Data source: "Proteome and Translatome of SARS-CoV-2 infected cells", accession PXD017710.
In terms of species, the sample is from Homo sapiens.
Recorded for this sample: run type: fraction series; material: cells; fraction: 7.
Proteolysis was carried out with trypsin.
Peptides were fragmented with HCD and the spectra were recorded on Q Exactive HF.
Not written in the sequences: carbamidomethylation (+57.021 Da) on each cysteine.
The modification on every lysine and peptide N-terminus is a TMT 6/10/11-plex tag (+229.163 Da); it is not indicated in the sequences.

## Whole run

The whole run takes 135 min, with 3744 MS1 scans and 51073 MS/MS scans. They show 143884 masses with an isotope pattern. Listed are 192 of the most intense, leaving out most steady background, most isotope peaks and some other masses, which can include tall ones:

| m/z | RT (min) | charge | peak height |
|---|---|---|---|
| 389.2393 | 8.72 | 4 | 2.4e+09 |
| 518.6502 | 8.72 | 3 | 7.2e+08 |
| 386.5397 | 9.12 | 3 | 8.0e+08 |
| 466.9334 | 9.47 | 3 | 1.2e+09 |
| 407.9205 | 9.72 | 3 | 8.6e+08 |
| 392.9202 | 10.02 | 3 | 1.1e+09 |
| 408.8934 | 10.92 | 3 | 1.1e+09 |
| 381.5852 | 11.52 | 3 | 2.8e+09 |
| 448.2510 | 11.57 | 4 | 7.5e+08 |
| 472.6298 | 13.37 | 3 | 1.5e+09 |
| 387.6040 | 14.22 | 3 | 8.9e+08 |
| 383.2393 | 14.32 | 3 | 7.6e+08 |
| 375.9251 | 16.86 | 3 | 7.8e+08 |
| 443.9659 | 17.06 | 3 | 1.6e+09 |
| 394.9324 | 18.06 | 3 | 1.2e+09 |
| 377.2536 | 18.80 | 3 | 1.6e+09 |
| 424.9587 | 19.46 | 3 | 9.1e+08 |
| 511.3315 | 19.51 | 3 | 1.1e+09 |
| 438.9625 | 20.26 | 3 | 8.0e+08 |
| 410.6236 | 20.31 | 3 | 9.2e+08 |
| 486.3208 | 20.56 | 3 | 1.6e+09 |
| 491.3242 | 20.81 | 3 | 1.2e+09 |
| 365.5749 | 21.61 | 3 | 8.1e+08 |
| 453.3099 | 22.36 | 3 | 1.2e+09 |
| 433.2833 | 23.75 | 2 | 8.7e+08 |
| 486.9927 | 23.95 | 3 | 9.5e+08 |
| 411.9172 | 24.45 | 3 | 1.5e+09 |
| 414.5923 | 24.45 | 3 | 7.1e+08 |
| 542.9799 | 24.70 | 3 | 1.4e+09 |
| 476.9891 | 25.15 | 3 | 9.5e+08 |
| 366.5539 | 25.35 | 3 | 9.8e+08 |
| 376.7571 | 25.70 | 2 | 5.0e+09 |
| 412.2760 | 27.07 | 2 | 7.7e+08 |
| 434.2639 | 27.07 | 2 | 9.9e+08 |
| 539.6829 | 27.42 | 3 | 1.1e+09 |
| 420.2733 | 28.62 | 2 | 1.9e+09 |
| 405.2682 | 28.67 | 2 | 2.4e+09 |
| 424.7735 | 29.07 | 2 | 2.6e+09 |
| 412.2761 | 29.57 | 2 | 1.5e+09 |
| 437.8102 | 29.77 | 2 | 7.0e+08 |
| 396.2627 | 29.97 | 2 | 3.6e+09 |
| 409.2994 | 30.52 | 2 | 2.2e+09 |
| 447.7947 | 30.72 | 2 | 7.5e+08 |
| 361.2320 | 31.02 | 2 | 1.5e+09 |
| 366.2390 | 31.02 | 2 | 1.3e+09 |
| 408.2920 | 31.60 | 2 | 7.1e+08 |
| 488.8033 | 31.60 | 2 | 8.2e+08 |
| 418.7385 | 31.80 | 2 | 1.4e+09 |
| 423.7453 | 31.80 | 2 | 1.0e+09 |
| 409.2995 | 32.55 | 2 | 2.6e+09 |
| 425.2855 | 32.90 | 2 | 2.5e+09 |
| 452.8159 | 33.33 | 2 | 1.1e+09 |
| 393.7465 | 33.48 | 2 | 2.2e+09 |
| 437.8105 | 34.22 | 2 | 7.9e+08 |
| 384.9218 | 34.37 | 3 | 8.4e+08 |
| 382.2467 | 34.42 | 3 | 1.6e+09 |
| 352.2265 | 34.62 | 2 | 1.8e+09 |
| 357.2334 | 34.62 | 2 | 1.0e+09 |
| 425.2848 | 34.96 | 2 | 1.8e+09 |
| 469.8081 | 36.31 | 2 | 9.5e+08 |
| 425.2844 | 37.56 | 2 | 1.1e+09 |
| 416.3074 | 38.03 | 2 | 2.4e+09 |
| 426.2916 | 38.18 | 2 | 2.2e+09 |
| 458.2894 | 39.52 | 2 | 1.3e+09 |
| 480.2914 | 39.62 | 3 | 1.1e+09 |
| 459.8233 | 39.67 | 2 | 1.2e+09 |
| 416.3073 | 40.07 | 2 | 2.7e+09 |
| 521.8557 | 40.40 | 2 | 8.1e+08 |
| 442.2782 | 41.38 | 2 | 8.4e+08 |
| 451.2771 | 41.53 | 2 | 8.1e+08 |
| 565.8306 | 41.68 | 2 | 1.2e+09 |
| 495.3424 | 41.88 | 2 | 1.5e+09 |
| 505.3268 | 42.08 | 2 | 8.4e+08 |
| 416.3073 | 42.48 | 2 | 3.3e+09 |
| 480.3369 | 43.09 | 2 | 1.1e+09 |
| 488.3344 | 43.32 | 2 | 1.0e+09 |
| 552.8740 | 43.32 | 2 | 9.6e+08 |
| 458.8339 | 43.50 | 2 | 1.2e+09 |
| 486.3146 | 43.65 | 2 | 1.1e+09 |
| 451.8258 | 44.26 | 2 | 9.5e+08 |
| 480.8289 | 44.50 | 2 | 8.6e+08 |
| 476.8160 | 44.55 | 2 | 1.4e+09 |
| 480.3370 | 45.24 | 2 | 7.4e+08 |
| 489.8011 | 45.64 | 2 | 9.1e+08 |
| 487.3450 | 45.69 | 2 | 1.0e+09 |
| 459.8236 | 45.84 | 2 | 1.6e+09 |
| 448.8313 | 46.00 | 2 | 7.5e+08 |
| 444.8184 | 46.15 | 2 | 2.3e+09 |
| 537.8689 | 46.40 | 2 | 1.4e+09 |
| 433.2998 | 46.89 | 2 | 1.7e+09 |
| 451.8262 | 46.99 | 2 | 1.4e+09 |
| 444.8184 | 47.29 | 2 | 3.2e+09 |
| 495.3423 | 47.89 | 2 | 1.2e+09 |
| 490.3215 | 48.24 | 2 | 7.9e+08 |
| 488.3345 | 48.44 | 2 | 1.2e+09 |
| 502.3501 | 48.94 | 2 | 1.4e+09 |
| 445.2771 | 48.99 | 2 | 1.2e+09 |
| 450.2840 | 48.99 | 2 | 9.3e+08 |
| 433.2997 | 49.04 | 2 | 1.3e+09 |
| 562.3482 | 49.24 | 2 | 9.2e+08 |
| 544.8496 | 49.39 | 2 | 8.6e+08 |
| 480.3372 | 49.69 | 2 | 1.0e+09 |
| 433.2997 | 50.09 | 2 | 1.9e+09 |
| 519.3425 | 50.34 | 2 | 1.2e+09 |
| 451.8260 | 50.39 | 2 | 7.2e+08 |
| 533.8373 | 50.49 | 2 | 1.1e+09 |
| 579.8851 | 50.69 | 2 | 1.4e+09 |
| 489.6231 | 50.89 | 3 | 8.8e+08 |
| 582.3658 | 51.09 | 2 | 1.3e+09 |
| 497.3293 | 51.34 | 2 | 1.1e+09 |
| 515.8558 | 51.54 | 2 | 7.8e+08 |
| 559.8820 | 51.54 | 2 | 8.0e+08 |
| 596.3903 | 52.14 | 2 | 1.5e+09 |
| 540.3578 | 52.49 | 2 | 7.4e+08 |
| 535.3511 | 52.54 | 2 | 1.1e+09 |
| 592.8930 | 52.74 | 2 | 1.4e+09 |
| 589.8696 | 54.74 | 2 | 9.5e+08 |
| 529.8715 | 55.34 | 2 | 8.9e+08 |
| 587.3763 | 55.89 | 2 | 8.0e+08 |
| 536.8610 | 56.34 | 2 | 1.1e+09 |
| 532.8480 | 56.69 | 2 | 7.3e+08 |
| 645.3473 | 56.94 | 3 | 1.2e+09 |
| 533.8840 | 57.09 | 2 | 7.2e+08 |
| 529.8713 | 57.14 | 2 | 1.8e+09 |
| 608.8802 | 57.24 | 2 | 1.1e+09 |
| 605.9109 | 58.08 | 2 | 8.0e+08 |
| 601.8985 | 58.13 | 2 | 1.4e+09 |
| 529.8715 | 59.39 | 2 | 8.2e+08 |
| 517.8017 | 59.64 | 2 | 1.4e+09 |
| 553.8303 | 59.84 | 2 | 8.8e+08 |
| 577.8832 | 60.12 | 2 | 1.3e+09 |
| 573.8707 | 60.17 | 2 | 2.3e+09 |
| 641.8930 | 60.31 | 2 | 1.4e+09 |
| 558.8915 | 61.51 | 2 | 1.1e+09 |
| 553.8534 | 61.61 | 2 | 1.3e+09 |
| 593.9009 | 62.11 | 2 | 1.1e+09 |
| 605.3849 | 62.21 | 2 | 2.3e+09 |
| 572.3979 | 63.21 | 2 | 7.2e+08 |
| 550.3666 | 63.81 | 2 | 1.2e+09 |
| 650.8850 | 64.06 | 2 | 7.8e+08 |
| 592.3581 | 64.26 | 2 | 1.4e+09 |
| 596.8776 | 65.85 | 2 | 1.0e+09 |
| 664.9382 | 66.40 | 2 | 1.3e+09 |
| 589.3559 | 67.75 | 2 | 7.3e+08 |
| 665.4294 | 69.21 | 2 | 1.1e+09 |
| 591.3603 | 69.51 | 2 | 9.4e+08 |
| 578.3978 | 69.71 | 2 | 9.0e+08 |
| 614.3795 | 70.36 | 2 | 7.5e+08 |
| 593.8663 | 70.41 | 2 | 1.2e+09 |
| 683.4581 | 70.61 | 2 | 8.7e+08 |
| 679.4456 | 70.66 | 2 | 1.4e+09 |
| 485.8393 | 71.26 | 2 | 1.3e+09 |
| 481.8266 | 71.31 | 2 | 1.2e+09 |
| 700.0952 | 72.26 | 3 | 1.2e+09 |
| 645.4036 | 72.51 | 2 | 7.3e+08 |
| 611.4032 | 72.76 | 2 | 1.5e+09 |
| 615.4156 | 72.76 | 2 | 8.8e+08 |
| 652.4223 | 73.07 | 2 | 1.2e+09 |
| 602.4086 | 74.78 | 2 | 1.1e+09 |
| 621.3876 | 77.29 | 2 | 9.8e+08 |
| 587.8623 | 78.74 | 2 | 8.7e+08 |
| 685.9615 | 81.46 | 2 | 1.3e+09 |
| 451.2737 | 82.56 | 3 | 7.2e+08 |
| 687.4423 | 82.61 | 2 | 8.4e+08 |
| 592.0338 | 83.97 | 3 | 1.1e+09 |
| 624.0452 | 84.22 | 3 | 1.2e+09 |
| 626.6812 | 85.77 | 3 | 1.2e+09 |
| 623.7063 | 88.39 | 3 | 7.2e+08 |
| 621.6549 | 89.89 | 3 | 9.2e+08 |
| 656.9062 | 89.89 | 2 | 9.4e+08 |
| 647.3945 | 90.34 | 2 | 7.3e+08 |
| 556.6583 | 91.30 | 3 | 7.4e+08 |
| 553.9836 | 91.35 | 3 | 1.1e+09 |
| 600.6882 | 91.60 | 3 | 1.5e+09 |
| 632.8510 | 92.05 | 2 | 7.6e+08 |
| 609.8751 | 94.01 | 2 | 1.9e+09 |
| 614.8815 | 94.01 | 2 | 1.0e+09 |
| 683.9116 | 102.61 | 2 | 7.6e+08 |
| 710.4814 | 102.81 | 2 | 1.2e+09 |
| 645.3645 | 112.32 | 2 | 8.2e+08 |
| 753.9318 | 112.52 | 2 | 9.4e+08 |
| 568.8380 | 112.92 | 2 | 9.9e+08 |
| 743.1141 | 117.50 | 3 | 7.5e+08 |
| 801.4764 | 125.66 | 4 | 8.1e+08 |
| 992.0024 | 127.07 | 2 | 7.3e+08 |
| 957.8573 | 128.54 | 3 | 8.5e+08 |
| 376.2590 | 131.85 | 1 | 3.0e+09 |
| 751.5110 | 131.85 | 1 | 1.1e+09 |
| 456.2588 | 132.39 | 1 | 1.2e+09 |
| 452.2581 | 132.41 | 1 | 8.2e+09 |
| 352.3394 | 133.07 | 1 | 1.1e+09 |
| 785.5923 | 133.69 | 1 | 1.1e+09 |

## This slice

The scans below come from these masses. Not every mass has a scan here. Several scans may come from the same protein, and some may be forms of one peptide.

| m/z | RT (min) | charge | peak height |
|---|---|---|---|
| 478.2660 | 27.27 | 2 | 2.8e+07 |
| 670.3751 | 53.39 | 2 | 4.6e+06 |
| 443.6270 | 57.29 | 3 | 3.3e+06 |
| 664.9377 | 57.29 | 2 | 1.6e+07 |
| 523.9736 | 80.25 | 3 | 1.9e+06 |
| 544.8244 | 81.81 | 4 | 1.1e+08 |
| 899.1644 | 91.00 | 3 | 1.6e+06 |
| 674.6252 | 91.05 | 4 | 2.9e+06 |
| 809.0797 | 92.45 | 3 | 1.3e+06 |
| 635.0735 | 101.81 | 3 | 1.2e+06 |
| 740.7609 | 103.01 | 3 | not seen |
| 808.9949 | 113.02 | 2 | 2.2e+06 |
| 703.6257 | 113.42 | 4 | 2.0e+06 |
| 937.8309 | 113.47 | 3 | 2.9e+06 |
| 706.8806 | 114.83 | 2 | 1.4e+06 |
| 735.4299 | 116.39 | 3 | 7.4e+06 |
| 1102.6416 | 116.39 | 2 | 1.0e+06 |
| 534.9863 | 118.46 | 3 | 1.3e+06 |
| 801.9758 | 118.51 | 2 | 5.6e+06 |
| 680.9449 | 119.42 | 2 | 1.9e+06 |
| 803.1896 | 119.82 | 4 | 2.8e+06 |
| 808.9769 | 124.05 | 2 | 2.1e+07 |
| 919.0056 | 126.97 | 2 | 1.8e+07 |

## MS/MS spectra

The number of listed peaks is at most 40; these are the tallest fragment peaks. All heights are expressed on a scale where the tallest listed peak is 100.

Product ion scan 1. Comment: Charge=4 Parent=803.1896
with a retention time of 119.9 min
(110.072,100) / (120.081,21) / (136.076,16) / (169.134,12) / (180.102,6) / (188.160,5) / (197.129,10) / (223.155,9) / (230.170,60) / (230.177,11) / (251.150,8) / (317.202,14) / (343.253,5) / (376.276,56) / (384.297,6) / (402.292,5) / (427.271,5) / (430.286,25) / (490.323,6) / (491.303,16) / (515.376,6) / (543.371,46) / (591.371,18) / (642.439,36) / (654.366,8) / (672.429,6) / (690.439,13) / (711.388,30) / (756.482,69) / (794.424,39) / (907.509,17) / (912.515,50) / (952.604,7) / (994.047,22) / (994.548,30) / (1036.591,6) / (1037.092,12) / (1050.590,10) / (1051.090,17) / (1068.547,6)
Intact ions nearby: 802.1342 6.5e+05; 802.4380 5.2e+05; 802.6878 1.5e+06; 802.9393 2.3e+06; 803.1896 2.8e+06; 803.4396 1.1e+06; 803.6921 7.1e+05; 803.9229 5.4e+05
Peaks accounted for: imm(H) (110.07), imm(F) (120.08), imm(Y) (136.08), int(PV-CO) (169.13), int(PV) (197.13), int(IH-CO) (223.16), tag ion (230.17), int(IH) (251.15), b1 (317.20), y1 (376.28), a2 (402.29), b2 (430.29), y2 (491.30), a3 (515.38), b3 (543.37), b4 (642.44), y3 (654.37), y4 (711.39), b5 (756.48), y5-CH4SO (794.42), y6-CH4SO (907.51), b14(2+) (912.52), b7 (952.60), b15(2+) (994.05), b15(2+) isotope (994.55), b16(2+) (1050.59), b16(2+) isotope (1051.09)
Best match: SLLVNPVLFPNREDYIHLM[Oxidation]GYDK selected as M+2
Estimated confidence: 99%
Protein: Transmembrane protein 70, mitochondrial (TMEM70, Q9BUB7)

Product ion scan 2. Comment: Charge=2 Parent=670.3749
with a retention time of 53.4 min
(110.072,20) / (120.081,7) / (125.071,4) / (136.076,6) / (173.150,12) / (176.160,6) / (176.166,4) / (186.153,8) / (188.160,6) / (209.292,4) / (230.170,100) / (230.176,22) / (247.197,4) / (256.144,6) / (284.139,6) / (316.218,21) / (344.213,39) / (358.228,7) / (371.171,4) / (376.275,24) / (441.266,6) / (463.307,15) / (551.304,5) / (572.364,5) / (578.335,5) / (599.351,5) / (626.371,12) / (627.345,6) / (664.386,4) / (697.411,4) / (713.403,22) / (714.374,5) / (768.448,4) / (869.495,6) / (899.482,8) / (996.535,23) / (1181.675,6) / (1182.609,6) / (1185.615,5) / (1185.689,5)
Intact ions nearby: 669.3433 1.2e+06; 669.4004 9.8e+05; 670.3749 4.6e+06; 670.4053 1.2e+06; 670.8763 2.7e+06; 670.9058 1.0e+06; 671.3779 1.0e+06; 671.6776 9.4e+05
Peaks accounted for: imm(Y) (136.08), tag ion (230.17), int(PW-CO) (256.14), int(PW) (284.14), a1 (316.22), b1 (344.21), int(PWS) (371.17), y1 (376.28), b2 (441.27), y2 (463.31), a3 (599.35), y3 (626.37), b3 (627.35), y4 (713.40), b4 (714.37), y5 (899.48), y6 (996.54)
Best match: NPWSYSK
Estimated confidence: 99%
Protein: Glutamyl-tRNA(Gln) amidotransferase subunit A, mitochondrial (QRSL1, Q9H0R6)

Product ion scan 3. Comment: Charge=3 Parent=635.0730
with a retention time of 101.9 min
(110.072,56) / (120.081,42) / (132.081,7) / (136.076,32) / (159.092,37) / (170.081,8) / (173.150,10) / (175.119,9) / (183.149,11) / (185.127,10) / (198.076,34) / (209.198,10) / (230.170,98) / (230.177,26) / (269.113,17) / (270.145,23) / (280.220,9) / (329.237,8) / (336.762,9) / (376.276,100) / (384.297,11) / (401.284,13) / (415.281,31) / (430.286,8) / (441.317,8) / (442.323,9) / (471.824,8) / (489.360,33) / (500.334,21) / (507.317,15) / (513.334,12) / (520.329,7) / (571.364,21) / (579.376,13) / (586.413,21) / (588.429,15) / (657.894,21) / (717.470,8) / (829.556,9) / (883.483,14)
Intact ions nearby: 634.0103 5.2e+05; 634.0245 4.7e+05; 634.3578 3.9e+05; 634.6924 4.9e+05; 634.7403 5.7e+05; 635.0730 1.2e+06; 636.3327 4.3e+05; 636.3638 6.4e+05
Peaks accounted for: imm(W) (159.09), tag ion (230.17), y1 (376.28), b3(2+) (415.28), b4(2+) (471.82), y2 (489.36), b5(2+) (500.33), y3 (588.43), b7(2+) (657.89), y4 (717.47), b3 (829.56)
Best match: KIELGWEVIK selected as M+1
Estimated confidence: 99%
Protein: Serine-protein kinase ATM (ATM, Q13315)

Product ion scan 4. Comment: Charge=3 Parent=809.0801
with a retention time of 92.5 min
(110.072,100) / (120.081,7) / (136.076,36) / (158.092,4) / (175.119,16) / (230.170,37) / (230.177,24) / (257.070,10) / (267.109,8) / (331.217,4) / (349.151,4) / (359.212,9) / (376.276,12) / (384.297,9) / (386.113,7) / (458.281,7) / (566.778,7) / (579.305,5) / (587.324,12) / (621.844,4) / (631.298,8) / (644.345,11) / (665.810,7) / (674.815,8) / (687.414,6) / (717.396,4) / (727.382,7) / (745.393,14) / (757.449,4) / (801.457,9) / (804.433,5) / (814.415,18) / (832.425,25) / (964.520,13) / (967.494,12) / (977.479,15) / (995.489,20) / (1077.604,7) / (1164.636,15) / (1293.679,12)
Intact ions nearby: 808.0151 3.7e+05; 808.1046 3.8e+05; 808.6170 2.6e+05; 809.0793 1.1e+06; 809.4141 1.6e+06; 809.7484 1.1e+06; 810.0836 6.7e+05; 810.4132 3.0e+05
Peaks accounted for: imm(H) (110.07), imm(Y) (136.08), y1-NH3 (158.09), y1 (175.12), tag ion (230.17), int(HE) (267.11), a1 (331.22), int(YNA) (349.15), b1 (359.21), b2 (458.28), b8(2+) (566.78), b3 (587.32), b9(2+) (631.30), b4 (644.35), b10-H2O(2+) (665.81), b10(2+) (674.82), y6 (687.41), a5 (717.40), b5-H2O (727.38), b5 (745.39), y7 (801.46), a6 (804.43), b6-H2O (814.42), b6 (832.43), y8 (964.52), a7 (967.49), b7-H2O (977.48), b7 (995.49), y9 (1077.60), y10 (1164.64), y11 (1293.68)
Best match: EVEGTSYHESLYNALQSLR
Estimated confidence: 99%
Protein: Serine-protein kinase ATM (ATM, Q13315)

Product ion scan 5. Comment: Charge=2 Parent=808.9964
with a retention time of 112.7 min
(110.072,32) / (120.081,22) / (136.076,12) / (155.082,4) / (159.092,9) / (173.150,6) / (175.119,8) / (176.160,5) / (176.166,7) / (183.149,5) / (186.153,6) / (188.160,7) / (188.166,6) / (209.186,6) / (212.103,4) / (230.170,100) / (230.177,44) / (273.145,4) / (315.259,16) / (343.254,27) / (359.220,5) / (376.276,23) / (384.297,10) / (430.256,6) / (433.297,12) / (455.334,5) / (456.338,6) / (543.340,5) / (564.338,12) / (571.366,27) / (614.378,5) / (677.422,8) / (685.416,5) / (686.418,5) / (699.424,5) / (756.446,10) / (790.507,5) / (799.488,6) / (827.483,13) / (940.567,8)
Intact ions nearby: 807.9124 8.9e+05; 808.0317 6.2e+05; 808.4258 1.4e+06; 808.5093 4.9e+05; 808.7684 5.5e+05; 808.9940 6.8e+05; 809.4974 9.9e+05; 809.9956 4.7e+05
Peaks accounted for: tag ion (230.17), a1 (315.26), b1 (343.25), y1 (376.28), y2 (433.30), b2 (456.34), y3 (564.34), b3 (571.37), y4 (677.42), b4 (699.42), b5 (756.45), y5 (790.51), a6 (799.49), b6 (827.48), b7 (940.57)
Best match: LLDQGALLMGK
Estimated confidence: 99%
Protein: Glutamyl-tRNA(Gln) amidotransferase subunit A, mitochondrial (QRSL1, Q9H0R6)

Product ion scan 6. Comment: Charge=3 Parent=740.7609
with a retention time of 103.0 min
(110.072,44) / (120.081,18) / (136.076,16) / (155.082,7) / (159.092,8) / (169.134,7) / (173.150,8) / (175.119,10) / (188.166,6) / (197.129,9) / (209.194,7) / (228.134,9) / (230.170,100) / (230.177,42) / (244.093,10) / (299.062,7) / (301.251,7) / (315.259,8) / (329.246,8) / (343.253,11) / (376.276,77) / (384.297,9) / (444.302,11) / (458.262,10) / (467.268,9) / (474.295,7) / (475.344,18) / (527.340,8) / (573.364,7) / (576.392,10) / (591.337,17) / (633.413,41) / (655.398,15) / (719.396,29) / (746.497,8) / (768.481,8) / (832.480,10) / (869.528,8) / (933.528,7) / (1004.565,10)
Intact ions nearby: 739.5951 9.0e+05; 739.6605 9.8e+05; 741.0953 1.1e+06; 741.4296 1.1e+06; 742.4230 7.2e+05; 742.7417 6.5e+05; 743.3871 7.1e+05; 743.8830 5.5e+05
Peaks accounted for: tag ion (230.17), a1 (315.26), b1 (343.25), y1 (376.28), b2 (444.30), y2 (475.34), b3-CH4SO (527.34), y3 (576.39), b3 (591.34), y4 (633.41), b4-CH4SO (655.40), b4 (719.40), y5 (746.50), b5-CH4SO (768.48), b5 (832.48), b6-CH4SO (869.53), b6 (933.53), b7 (1004.57)
Best match: LTM[Oxidation]QITALNENLGTVK
Estimated confidence: 99%
Protein: Early endosome antigen 1 (EEA1, Q15075)

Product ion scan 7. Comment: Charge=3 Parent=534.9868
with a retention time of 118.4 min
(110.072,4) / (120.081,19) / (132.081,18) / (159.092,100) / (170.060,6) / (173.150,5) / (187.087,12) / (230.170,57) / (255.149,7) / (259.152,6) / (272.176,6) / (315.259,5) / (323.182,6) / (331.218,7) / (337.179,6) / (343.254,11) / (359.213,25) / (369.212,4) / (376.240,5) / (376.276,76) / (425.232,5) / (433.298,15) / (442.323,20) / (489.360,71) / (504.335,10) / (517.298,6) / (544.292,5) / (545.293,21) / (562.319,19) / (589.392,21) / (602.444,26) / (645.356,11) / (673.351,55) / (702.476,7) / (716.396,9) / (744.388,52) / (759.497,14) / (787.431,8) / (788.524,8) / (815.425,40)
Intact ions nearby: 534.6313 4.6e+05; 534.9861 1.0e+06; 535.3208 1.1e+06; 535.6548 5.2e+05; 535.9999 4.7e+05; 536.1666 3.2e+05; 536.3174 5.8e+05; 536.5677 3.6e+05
Peaks accounted for: imm(W) (159.09), tag ion (230.17), a1 (331.22), b1 (359.21), y1 (376.28), y2 (489.36), a2 (517.30), b2 (545.29), y3 (602.44), a3 (645.36), b3 (673.35), a4 (716.40), b4 (744.39), a5 (787.43), y4 (788.52), b5 (815.43)
Best match: EWQAAWLLK
Estimated confidence: 99%
Protein: Deoxyribose-phosphate aldolase (DERA, Q9Y315)

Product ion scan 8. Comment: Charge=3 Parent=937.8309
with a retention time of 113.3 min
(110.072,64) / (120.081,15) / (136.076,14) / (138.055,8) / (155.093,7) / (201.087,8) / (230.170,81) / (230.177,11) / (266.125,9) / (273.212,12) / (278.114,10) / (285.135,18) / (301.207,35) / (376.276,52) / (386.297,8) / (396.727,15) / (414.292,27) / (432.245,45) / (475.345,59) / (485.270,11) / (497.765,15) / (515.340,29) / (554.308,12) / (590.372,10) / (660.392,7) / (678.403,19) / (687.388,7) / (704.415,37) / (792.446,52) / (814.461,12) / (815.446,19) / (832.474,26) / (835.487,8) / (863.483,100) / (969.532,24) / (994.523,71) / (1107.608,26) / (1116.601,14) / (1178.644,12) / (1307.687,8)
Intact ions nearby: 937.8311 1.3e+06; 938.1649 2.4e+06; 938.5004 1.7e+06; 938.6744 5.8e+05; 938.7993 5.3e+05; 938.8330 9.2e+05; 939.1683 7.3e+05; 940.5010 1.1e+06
Peaks accounted for: imm(H) (110.07), imm(F) (120.08), imm(Y) (136.08), int(AE) (201.09), tag ion (230.17), int(HQ) (266.13), a1 (273.21), int(YN) (278.11), int(FH) (285.14), b1 (301.21), y1 (376.28), a2 (386.30), b2 (414.29), y2 (475.35), y6(2+) (485.27), b3 (515.34), y3 (590.37), b4-H2O (660.39), b4 (678.40), y4-NH3 (687.39), y4 (704.42), b5 (792.45), y5-H2O (814.46), y5-NH3 (815.45), y5 (832.47), a6 (835.49), b6 (863.48), y6 (969.53), b7 (994.52), b8 (1107.61), y7 (1116.60), b9 (1178.64), b10 (1307.69)
Best match: AITYNAMLAETSTVFHQNDVK
Estimated confidence: 99%
Protein: Transmembrane protein 70, mitochondrial (TMEM70, Q9BUB7)

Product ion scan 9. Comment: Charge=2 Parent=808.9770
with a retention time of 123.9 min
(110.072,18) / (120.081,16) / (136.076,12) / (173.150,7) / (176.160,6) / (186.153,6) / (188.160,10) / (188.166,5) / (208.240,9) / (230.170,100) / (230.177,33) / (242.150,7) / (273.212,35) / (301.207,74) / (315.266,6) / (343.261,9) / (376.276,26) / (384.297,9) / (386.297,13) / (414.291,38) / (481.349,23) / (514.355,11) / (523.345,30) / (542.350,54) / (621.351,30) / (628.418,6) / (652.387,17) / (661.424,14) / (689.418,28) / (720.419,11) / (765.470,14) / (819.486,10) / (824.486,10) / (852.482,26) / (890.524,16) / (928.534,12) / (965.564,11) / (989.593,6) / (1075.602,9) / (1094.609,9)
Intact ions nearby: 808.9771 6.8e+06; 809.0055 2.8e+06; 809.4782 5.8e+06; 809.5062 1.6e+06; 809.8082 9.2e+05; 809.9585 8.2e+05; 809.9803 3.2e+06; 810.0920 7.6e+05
Peaks accounted for: -
Best match: no reliable match

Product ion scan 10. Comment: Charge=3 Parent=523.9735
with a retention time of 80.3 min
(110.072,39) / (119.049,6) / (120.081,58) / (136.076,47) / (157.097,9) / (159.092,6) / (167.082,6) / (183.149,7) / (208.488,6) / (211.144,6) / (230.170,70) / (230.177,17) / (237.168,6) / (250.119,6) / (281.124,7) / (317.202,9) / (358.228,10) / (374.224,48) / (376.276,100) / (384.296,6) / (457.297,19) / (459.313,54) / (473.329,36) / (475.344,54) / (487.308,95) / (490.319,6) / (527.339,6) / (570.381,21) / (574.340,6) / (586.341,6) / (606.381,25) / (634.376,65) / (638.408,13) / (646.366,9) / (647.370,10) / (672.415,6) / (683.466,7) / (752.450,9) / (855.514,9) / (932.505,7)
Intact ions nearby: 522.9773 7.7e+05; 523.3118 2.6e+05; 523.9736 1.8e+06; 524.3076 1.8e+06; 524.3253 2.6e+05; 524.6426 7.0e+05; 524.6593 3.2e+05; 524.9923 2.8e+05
Peaks accounted for: -
Best match: none found

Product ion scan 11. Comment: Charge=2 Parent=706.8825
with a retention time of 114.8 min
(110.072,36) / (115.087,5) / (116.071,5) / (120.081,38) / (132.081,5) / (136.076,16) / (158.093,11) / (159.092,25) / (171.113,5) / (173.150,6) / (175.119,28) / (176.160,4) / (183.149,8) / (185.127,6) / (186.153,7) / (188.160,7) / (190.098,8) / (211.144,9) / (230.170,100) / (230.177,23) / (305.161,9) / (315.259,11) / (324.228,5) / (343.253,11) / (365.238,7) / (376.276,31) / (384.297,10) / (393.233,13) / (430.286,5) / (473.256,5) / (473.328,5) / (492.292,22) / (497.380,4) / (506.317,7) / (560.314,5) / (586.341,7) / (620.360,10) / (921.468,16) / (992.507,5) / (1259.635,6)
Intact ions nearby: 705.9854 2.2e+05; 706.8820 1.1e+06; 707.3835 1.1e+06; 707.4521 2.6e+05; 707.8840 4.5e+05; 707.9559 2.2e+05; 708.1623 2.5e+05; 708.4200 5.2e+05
Peaks accounted for: imm(F) (120.08), imm(Y) (136.08), y1-NH3 (158.09), imm(W) (159.09), y1 (175.12), tag ion (230.17), y2-NH3 (305.16), a1 (365.24), b1 (393.23), y4 (492.29), b2 (506.32), b3 (620.36), b5 (921.47), b6 (992.51)
Best match: YLNWDAVFR
Estimated confidence: 99%
Protein: Serine-protein kinase ATM (ATM, Q13315)

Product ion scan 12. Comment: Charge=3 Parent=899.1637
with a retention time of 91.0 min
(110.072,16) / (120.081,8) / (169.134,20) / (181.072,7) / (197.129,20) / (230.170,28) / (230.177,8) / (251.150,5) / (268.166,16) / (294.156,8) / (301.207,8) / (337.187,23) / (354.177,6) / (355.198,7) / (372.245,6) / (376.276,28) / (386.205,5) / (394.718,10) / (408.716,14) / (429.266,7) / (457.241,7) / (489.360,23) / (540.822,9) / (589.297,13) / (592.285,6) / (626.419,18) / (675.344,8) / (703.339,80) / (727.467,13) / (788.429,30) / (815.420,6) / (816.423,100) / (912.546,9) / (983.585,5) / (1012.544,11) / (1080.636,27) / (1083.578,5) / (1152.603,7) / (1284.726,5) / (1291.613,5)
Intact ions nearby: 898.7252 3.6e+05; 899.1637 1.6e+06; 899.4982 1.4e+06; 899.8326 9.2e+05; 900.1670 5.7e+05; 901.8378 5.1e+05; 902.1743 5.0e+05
Peaks accounted for: imm(H) (110.07), imm(F) (120.08), int(PV-CO) (169.13), int(PV) (197.13), tag ion (230.17), int(HL) (251.15), int(PVA) (268.17), b1 (301.21), int(PAGQ) (354.18), int(PVAS) (355.20), b2 (372.25), y1 (376.28), b3 (429.27), y2 (489.36), y8(2+) (540.82), b4 (589.30), int(PAGQTH) (592.29), y3 (626.42), a5 (675.34), b5 (703.34), y4 (727.47), a6 (788.43), b6 (816.42), y6 (912.55), y7 (983.59), b8 (1012.54), y8 (1080.64), b9 (1083.58), b10-H2O (1152.60), y10 (1284.73)
Best match: AAGCNIPVASVAAGFPAGQTHLK
Estimated confidence: 99%
Protein: Deoxyribose-phosphate aldolase (DERA, Q9Y315)

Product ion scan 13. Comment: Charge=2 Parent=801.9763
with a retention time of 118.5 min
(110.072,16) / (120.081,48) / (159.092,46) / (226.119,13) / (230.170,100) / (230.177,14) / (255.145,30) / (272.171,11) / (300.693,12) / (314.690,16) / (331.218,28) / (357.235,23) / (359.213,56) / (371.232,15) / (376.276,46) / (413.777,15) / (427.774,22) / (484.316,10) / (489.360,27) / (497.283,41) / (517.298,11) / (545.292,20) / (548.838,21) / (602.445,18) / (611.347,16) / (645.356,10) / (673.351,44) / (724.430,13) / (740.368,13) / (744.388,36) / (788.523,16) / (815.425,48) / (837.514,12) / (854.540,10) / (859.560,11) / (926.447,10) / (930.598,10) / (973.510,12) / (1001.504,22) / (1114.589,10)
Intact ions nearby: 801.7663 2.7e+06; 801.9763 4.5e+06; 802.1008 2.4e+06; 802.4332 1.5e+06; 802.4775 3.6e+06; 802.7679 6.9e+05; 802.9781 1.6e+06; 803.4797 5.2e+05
Same neutral mass as scan 7, in a different charge state and at about the same time. Recurring here: scan 7's b2, b3, b4, b5, y1, y2, y3 and y4.
Peaks accounted for: imm(W) (159.09), tag ion (230.17), a1 (331.22), b1 (359.21), y1 (376.28), y2 (489.36), a2 (517.30), b2 (545.29), y3 (602.45), a3 (645.36), b3 (673.35), b4 (744.39), y4 (788.52), b5 (815.43), y5 (859.56), y6 (930.60), a6 (973.51), b6 (1001.50), b7 (1114.59)
Best match: EWQAAWLLK
Estimated confidence: 99%
Protein: Deoxyribose-phosphate aldolase (DERA, Q9Y315)
Further peaks fit a co-eluting peptide: RNQLLLEFSFWNEPQPR (3+, m/z 801.77): y2 (272.17), y4 (497.28), y6 (740.37), b5 (854.54), y7 (926.45)

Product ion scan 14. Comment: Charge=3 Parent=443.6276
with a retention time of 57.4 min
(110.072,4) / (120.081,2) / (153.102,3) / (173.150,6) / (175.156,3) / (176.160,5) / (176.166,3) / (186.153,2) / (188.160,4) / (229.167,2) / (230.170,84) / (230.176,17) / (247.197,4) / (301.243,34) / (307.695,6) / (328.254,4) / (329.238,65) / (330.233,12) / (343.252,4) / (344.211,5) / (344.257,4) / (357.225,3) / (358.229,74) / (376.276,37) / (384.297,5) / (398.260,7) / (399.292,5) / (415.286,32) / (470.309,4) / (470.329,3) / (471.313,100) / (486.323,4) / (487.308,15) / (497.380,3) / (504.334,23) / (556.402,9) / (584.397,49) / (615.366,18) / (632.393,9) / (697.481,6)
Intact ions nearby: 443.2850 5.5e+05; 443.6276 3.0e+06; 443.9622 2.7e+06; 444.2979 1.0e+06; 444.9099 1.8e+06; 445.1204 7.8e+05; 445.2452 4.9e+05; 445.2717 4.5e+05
Peaks accounted for: tag ion (230.17), a1 (330.23), b1 (358.23), y1 (376.28), b2 (471.31), y6(2+) (486.32), y2-NH3 (487.31), y2 (504.33), a3 (556.40), b3 (584.40), y3-NH3 (615.37), y3 (632.39), b4 (697.48)
Best match: QLLIQQK
Estimated confidence: 90%
Alternative assignments: QLLLQQK [5%]
Mass alone cannot separate the I and L versions.
Protein: Early endosome antigen 1 (EEA1, Q15075) (or a close relative)

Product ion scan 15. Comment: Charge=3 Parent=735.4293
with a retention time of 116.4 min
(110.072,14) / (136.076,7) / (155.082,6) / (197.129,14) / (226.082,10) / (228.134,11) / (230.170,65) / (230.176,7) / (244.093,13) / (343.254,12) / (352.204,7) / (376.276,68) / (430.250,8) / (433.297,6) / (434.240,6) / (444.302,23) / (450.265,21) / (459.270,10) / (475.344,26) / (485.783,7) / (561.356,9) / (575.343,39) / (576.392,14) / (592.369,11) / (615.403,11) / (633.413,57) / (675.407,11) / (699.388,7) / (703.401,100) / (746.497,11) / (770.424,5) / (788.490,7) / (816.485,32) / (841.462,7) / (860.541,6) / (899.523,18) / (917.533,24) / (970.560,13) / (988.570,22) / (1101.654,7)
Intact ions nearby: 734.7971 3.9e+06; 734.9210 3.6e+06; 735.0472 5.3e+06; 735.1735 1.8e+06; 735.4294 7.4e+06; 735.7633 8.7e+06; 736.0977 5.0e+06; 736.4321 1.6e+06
Compared with scan 6, the neutral mass is about 15.99 Da lighter. Shared peaks include that scan's b1, b2, y1, y2, y3, y4 and y5. Moved by the same mass: that scan's b3 to 575.34, b4 to 703.40, b5 to 816.49, b6 to 917.53, b7 to 988.57.
Peaks accounted for: int(NE-H2O) (226.08), int(LN) (228.13), tag ion (230.17), int(NE) (244.09), b1 (343.25), y1 (376.28), b2 (444.30), y2 (475.34), b3 (575.34), y3 (576.39), y4-H2O (615.40), y4 (633.41), a4 (675.41), b4 (703.40), y5 (746.50), a5 (788.49), b5 (816.49), y6 (860.54), b6-H2O (899.52), b6 (917.53), b7-H2O (970.56), b7 (988.57), b8 (1101.65)
Best match: LTMQITALNENLGTVK
Estimated confidence: 99%
Protein: Early endosome antigen 1 (EEA1, Q15075)

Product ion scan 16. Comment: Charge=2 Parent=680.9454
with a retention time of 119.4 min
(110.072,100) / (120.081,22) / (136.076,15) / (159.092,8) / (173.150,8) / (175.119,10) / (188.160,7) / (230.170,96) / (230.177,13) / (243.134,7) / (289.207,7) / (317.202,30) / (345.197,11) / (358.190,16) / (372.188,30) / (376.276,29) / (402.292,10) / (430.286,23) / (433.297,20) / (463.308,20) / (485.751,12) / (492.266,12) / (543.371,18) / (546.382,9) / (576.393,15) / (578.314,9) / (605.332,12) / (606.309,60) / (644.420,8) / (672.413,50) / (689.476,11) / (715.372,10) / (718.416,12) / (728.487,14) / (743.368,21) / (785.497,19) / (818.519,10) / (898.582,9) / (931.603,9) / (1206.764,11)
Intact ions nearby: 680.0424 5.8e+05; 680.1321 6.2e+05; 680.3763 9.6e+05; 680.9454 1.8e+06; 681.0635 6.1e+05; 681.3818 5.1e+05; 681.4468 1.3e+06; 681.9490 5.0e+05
Peaks accounted for: tag ion (230.17), a1 (289.21), b1 (317.20), y1 (376.28), a2 (402.29), b2 (430.29), y2 (463.31), b3 (543.37), y3 (576.39), a4 (644.42), b4 (672.41), y4 (689.48), b5 (785.50), y5 (818.52), b6 (898.58), y6 (931.60)
Best match: SILEILSK
Estimated confidence: 99%
Protein: Serine-protein kinase ATM (ATM, Q13315)

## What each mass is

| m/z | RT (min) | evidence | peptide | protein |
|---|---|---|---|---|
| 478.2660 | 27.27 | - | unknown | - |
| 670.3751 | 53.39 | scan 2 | NPWSYSK | QRSL1 |
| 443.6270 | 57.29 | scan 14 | QLLIQQK | EEA1 (or a close relative) |
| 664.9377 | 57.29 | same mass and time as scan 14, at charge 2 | QLLIQQK | EEA1 (or a close relative) |
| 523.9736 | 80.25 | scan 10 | unknown | - |
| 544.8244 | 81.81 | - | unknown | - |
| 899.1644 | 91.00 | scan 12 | AAGCNIPVASVAAGFPAGQTHLK | DERA |
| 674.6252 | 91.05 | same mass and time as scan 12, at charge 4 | AAGCNIPVASVAAGFPAGQTHLK | DERA |
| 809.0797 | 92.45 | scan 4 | EVEGTSYHESLYNALQSLR | ATM |
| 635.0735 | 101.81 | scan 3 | KIELGWEVIK selected as M+1 | ATM |
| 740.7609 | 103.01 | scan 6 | LTM[Oxidation]QITALNENLGTVK | EEA1 |
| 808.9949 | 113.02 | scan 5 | LLDQGALLMGK | QRSL1 |
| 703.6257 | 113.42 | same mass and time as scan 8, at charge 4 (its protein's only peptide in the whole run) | AITYNAMLAETSTVFHQNDVK | TMEM70 (rests on one peptide) |
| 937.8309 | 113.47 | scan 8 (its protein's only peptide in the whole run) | AITYNAMLAETSTVFHQNDVK | TMEM70 (rests on one peptide) |
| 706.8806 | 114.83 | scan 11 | YLNWDAVFR | ATM |
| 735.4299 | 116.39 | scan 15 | LTMQITALNENLGTVK | EEA1 |
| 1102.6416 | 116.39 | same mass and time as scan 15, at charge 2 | LTMQITALNENLGTVK | EEA1 |
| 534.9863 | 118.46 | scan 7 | EWQAAWLLK | DERA |
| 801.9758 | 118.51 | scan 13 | EWQAAWLLK | DERA |
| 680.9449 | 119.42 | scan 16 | SILEILSK | ATM |
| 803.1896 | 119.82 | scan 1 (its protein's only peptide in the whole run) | SLLVNPVLFPNREDYIHLM[Oxidation]GYDK selected as M+2 | TMEM70 (rests on one peptide) |
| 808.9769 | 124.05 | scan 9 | unknown | - |
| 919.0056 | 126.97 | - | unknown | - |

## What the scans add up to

- Scans 1 and 8: 2 peptides of Transmembrane protein 70, mitochondrial (TMEM70, Q9BUB7). These scans cover residues 181-201 and 218-240 of its 260 residues.
- Scans 2 and 5: 2 peptides of Glutamyl-tRNA(Gln) amidotransferase subunit A, mitochondrial (QRSL1, Q9H0R6). These scans cover residues 108-118 and 140-146 of its 528 residues.
- Scans 3, 4, 11 and 16: 4 peptides of Serine-protein kinase ATM (ATM, Q13315). These scans cover residues 54-62, 388-397, 1403-1410 and 2118-2136 of its 3056 residues.
- Scans 6, 14 and 15: 2 peptides of Early endosome antigen 1 (EEA1, Q15075). These scans cover residues 1166-1172 and 1239-1254 of its 1411 residues. 1 of the peptides could also come from a close relative.
- Scans 7, 12 and 13: 2 peptides of Deoxyribose-phosphate aldolase (DERA, Q9Y315). These scans cover residues 41-49 and 115-137 of its 318 residues.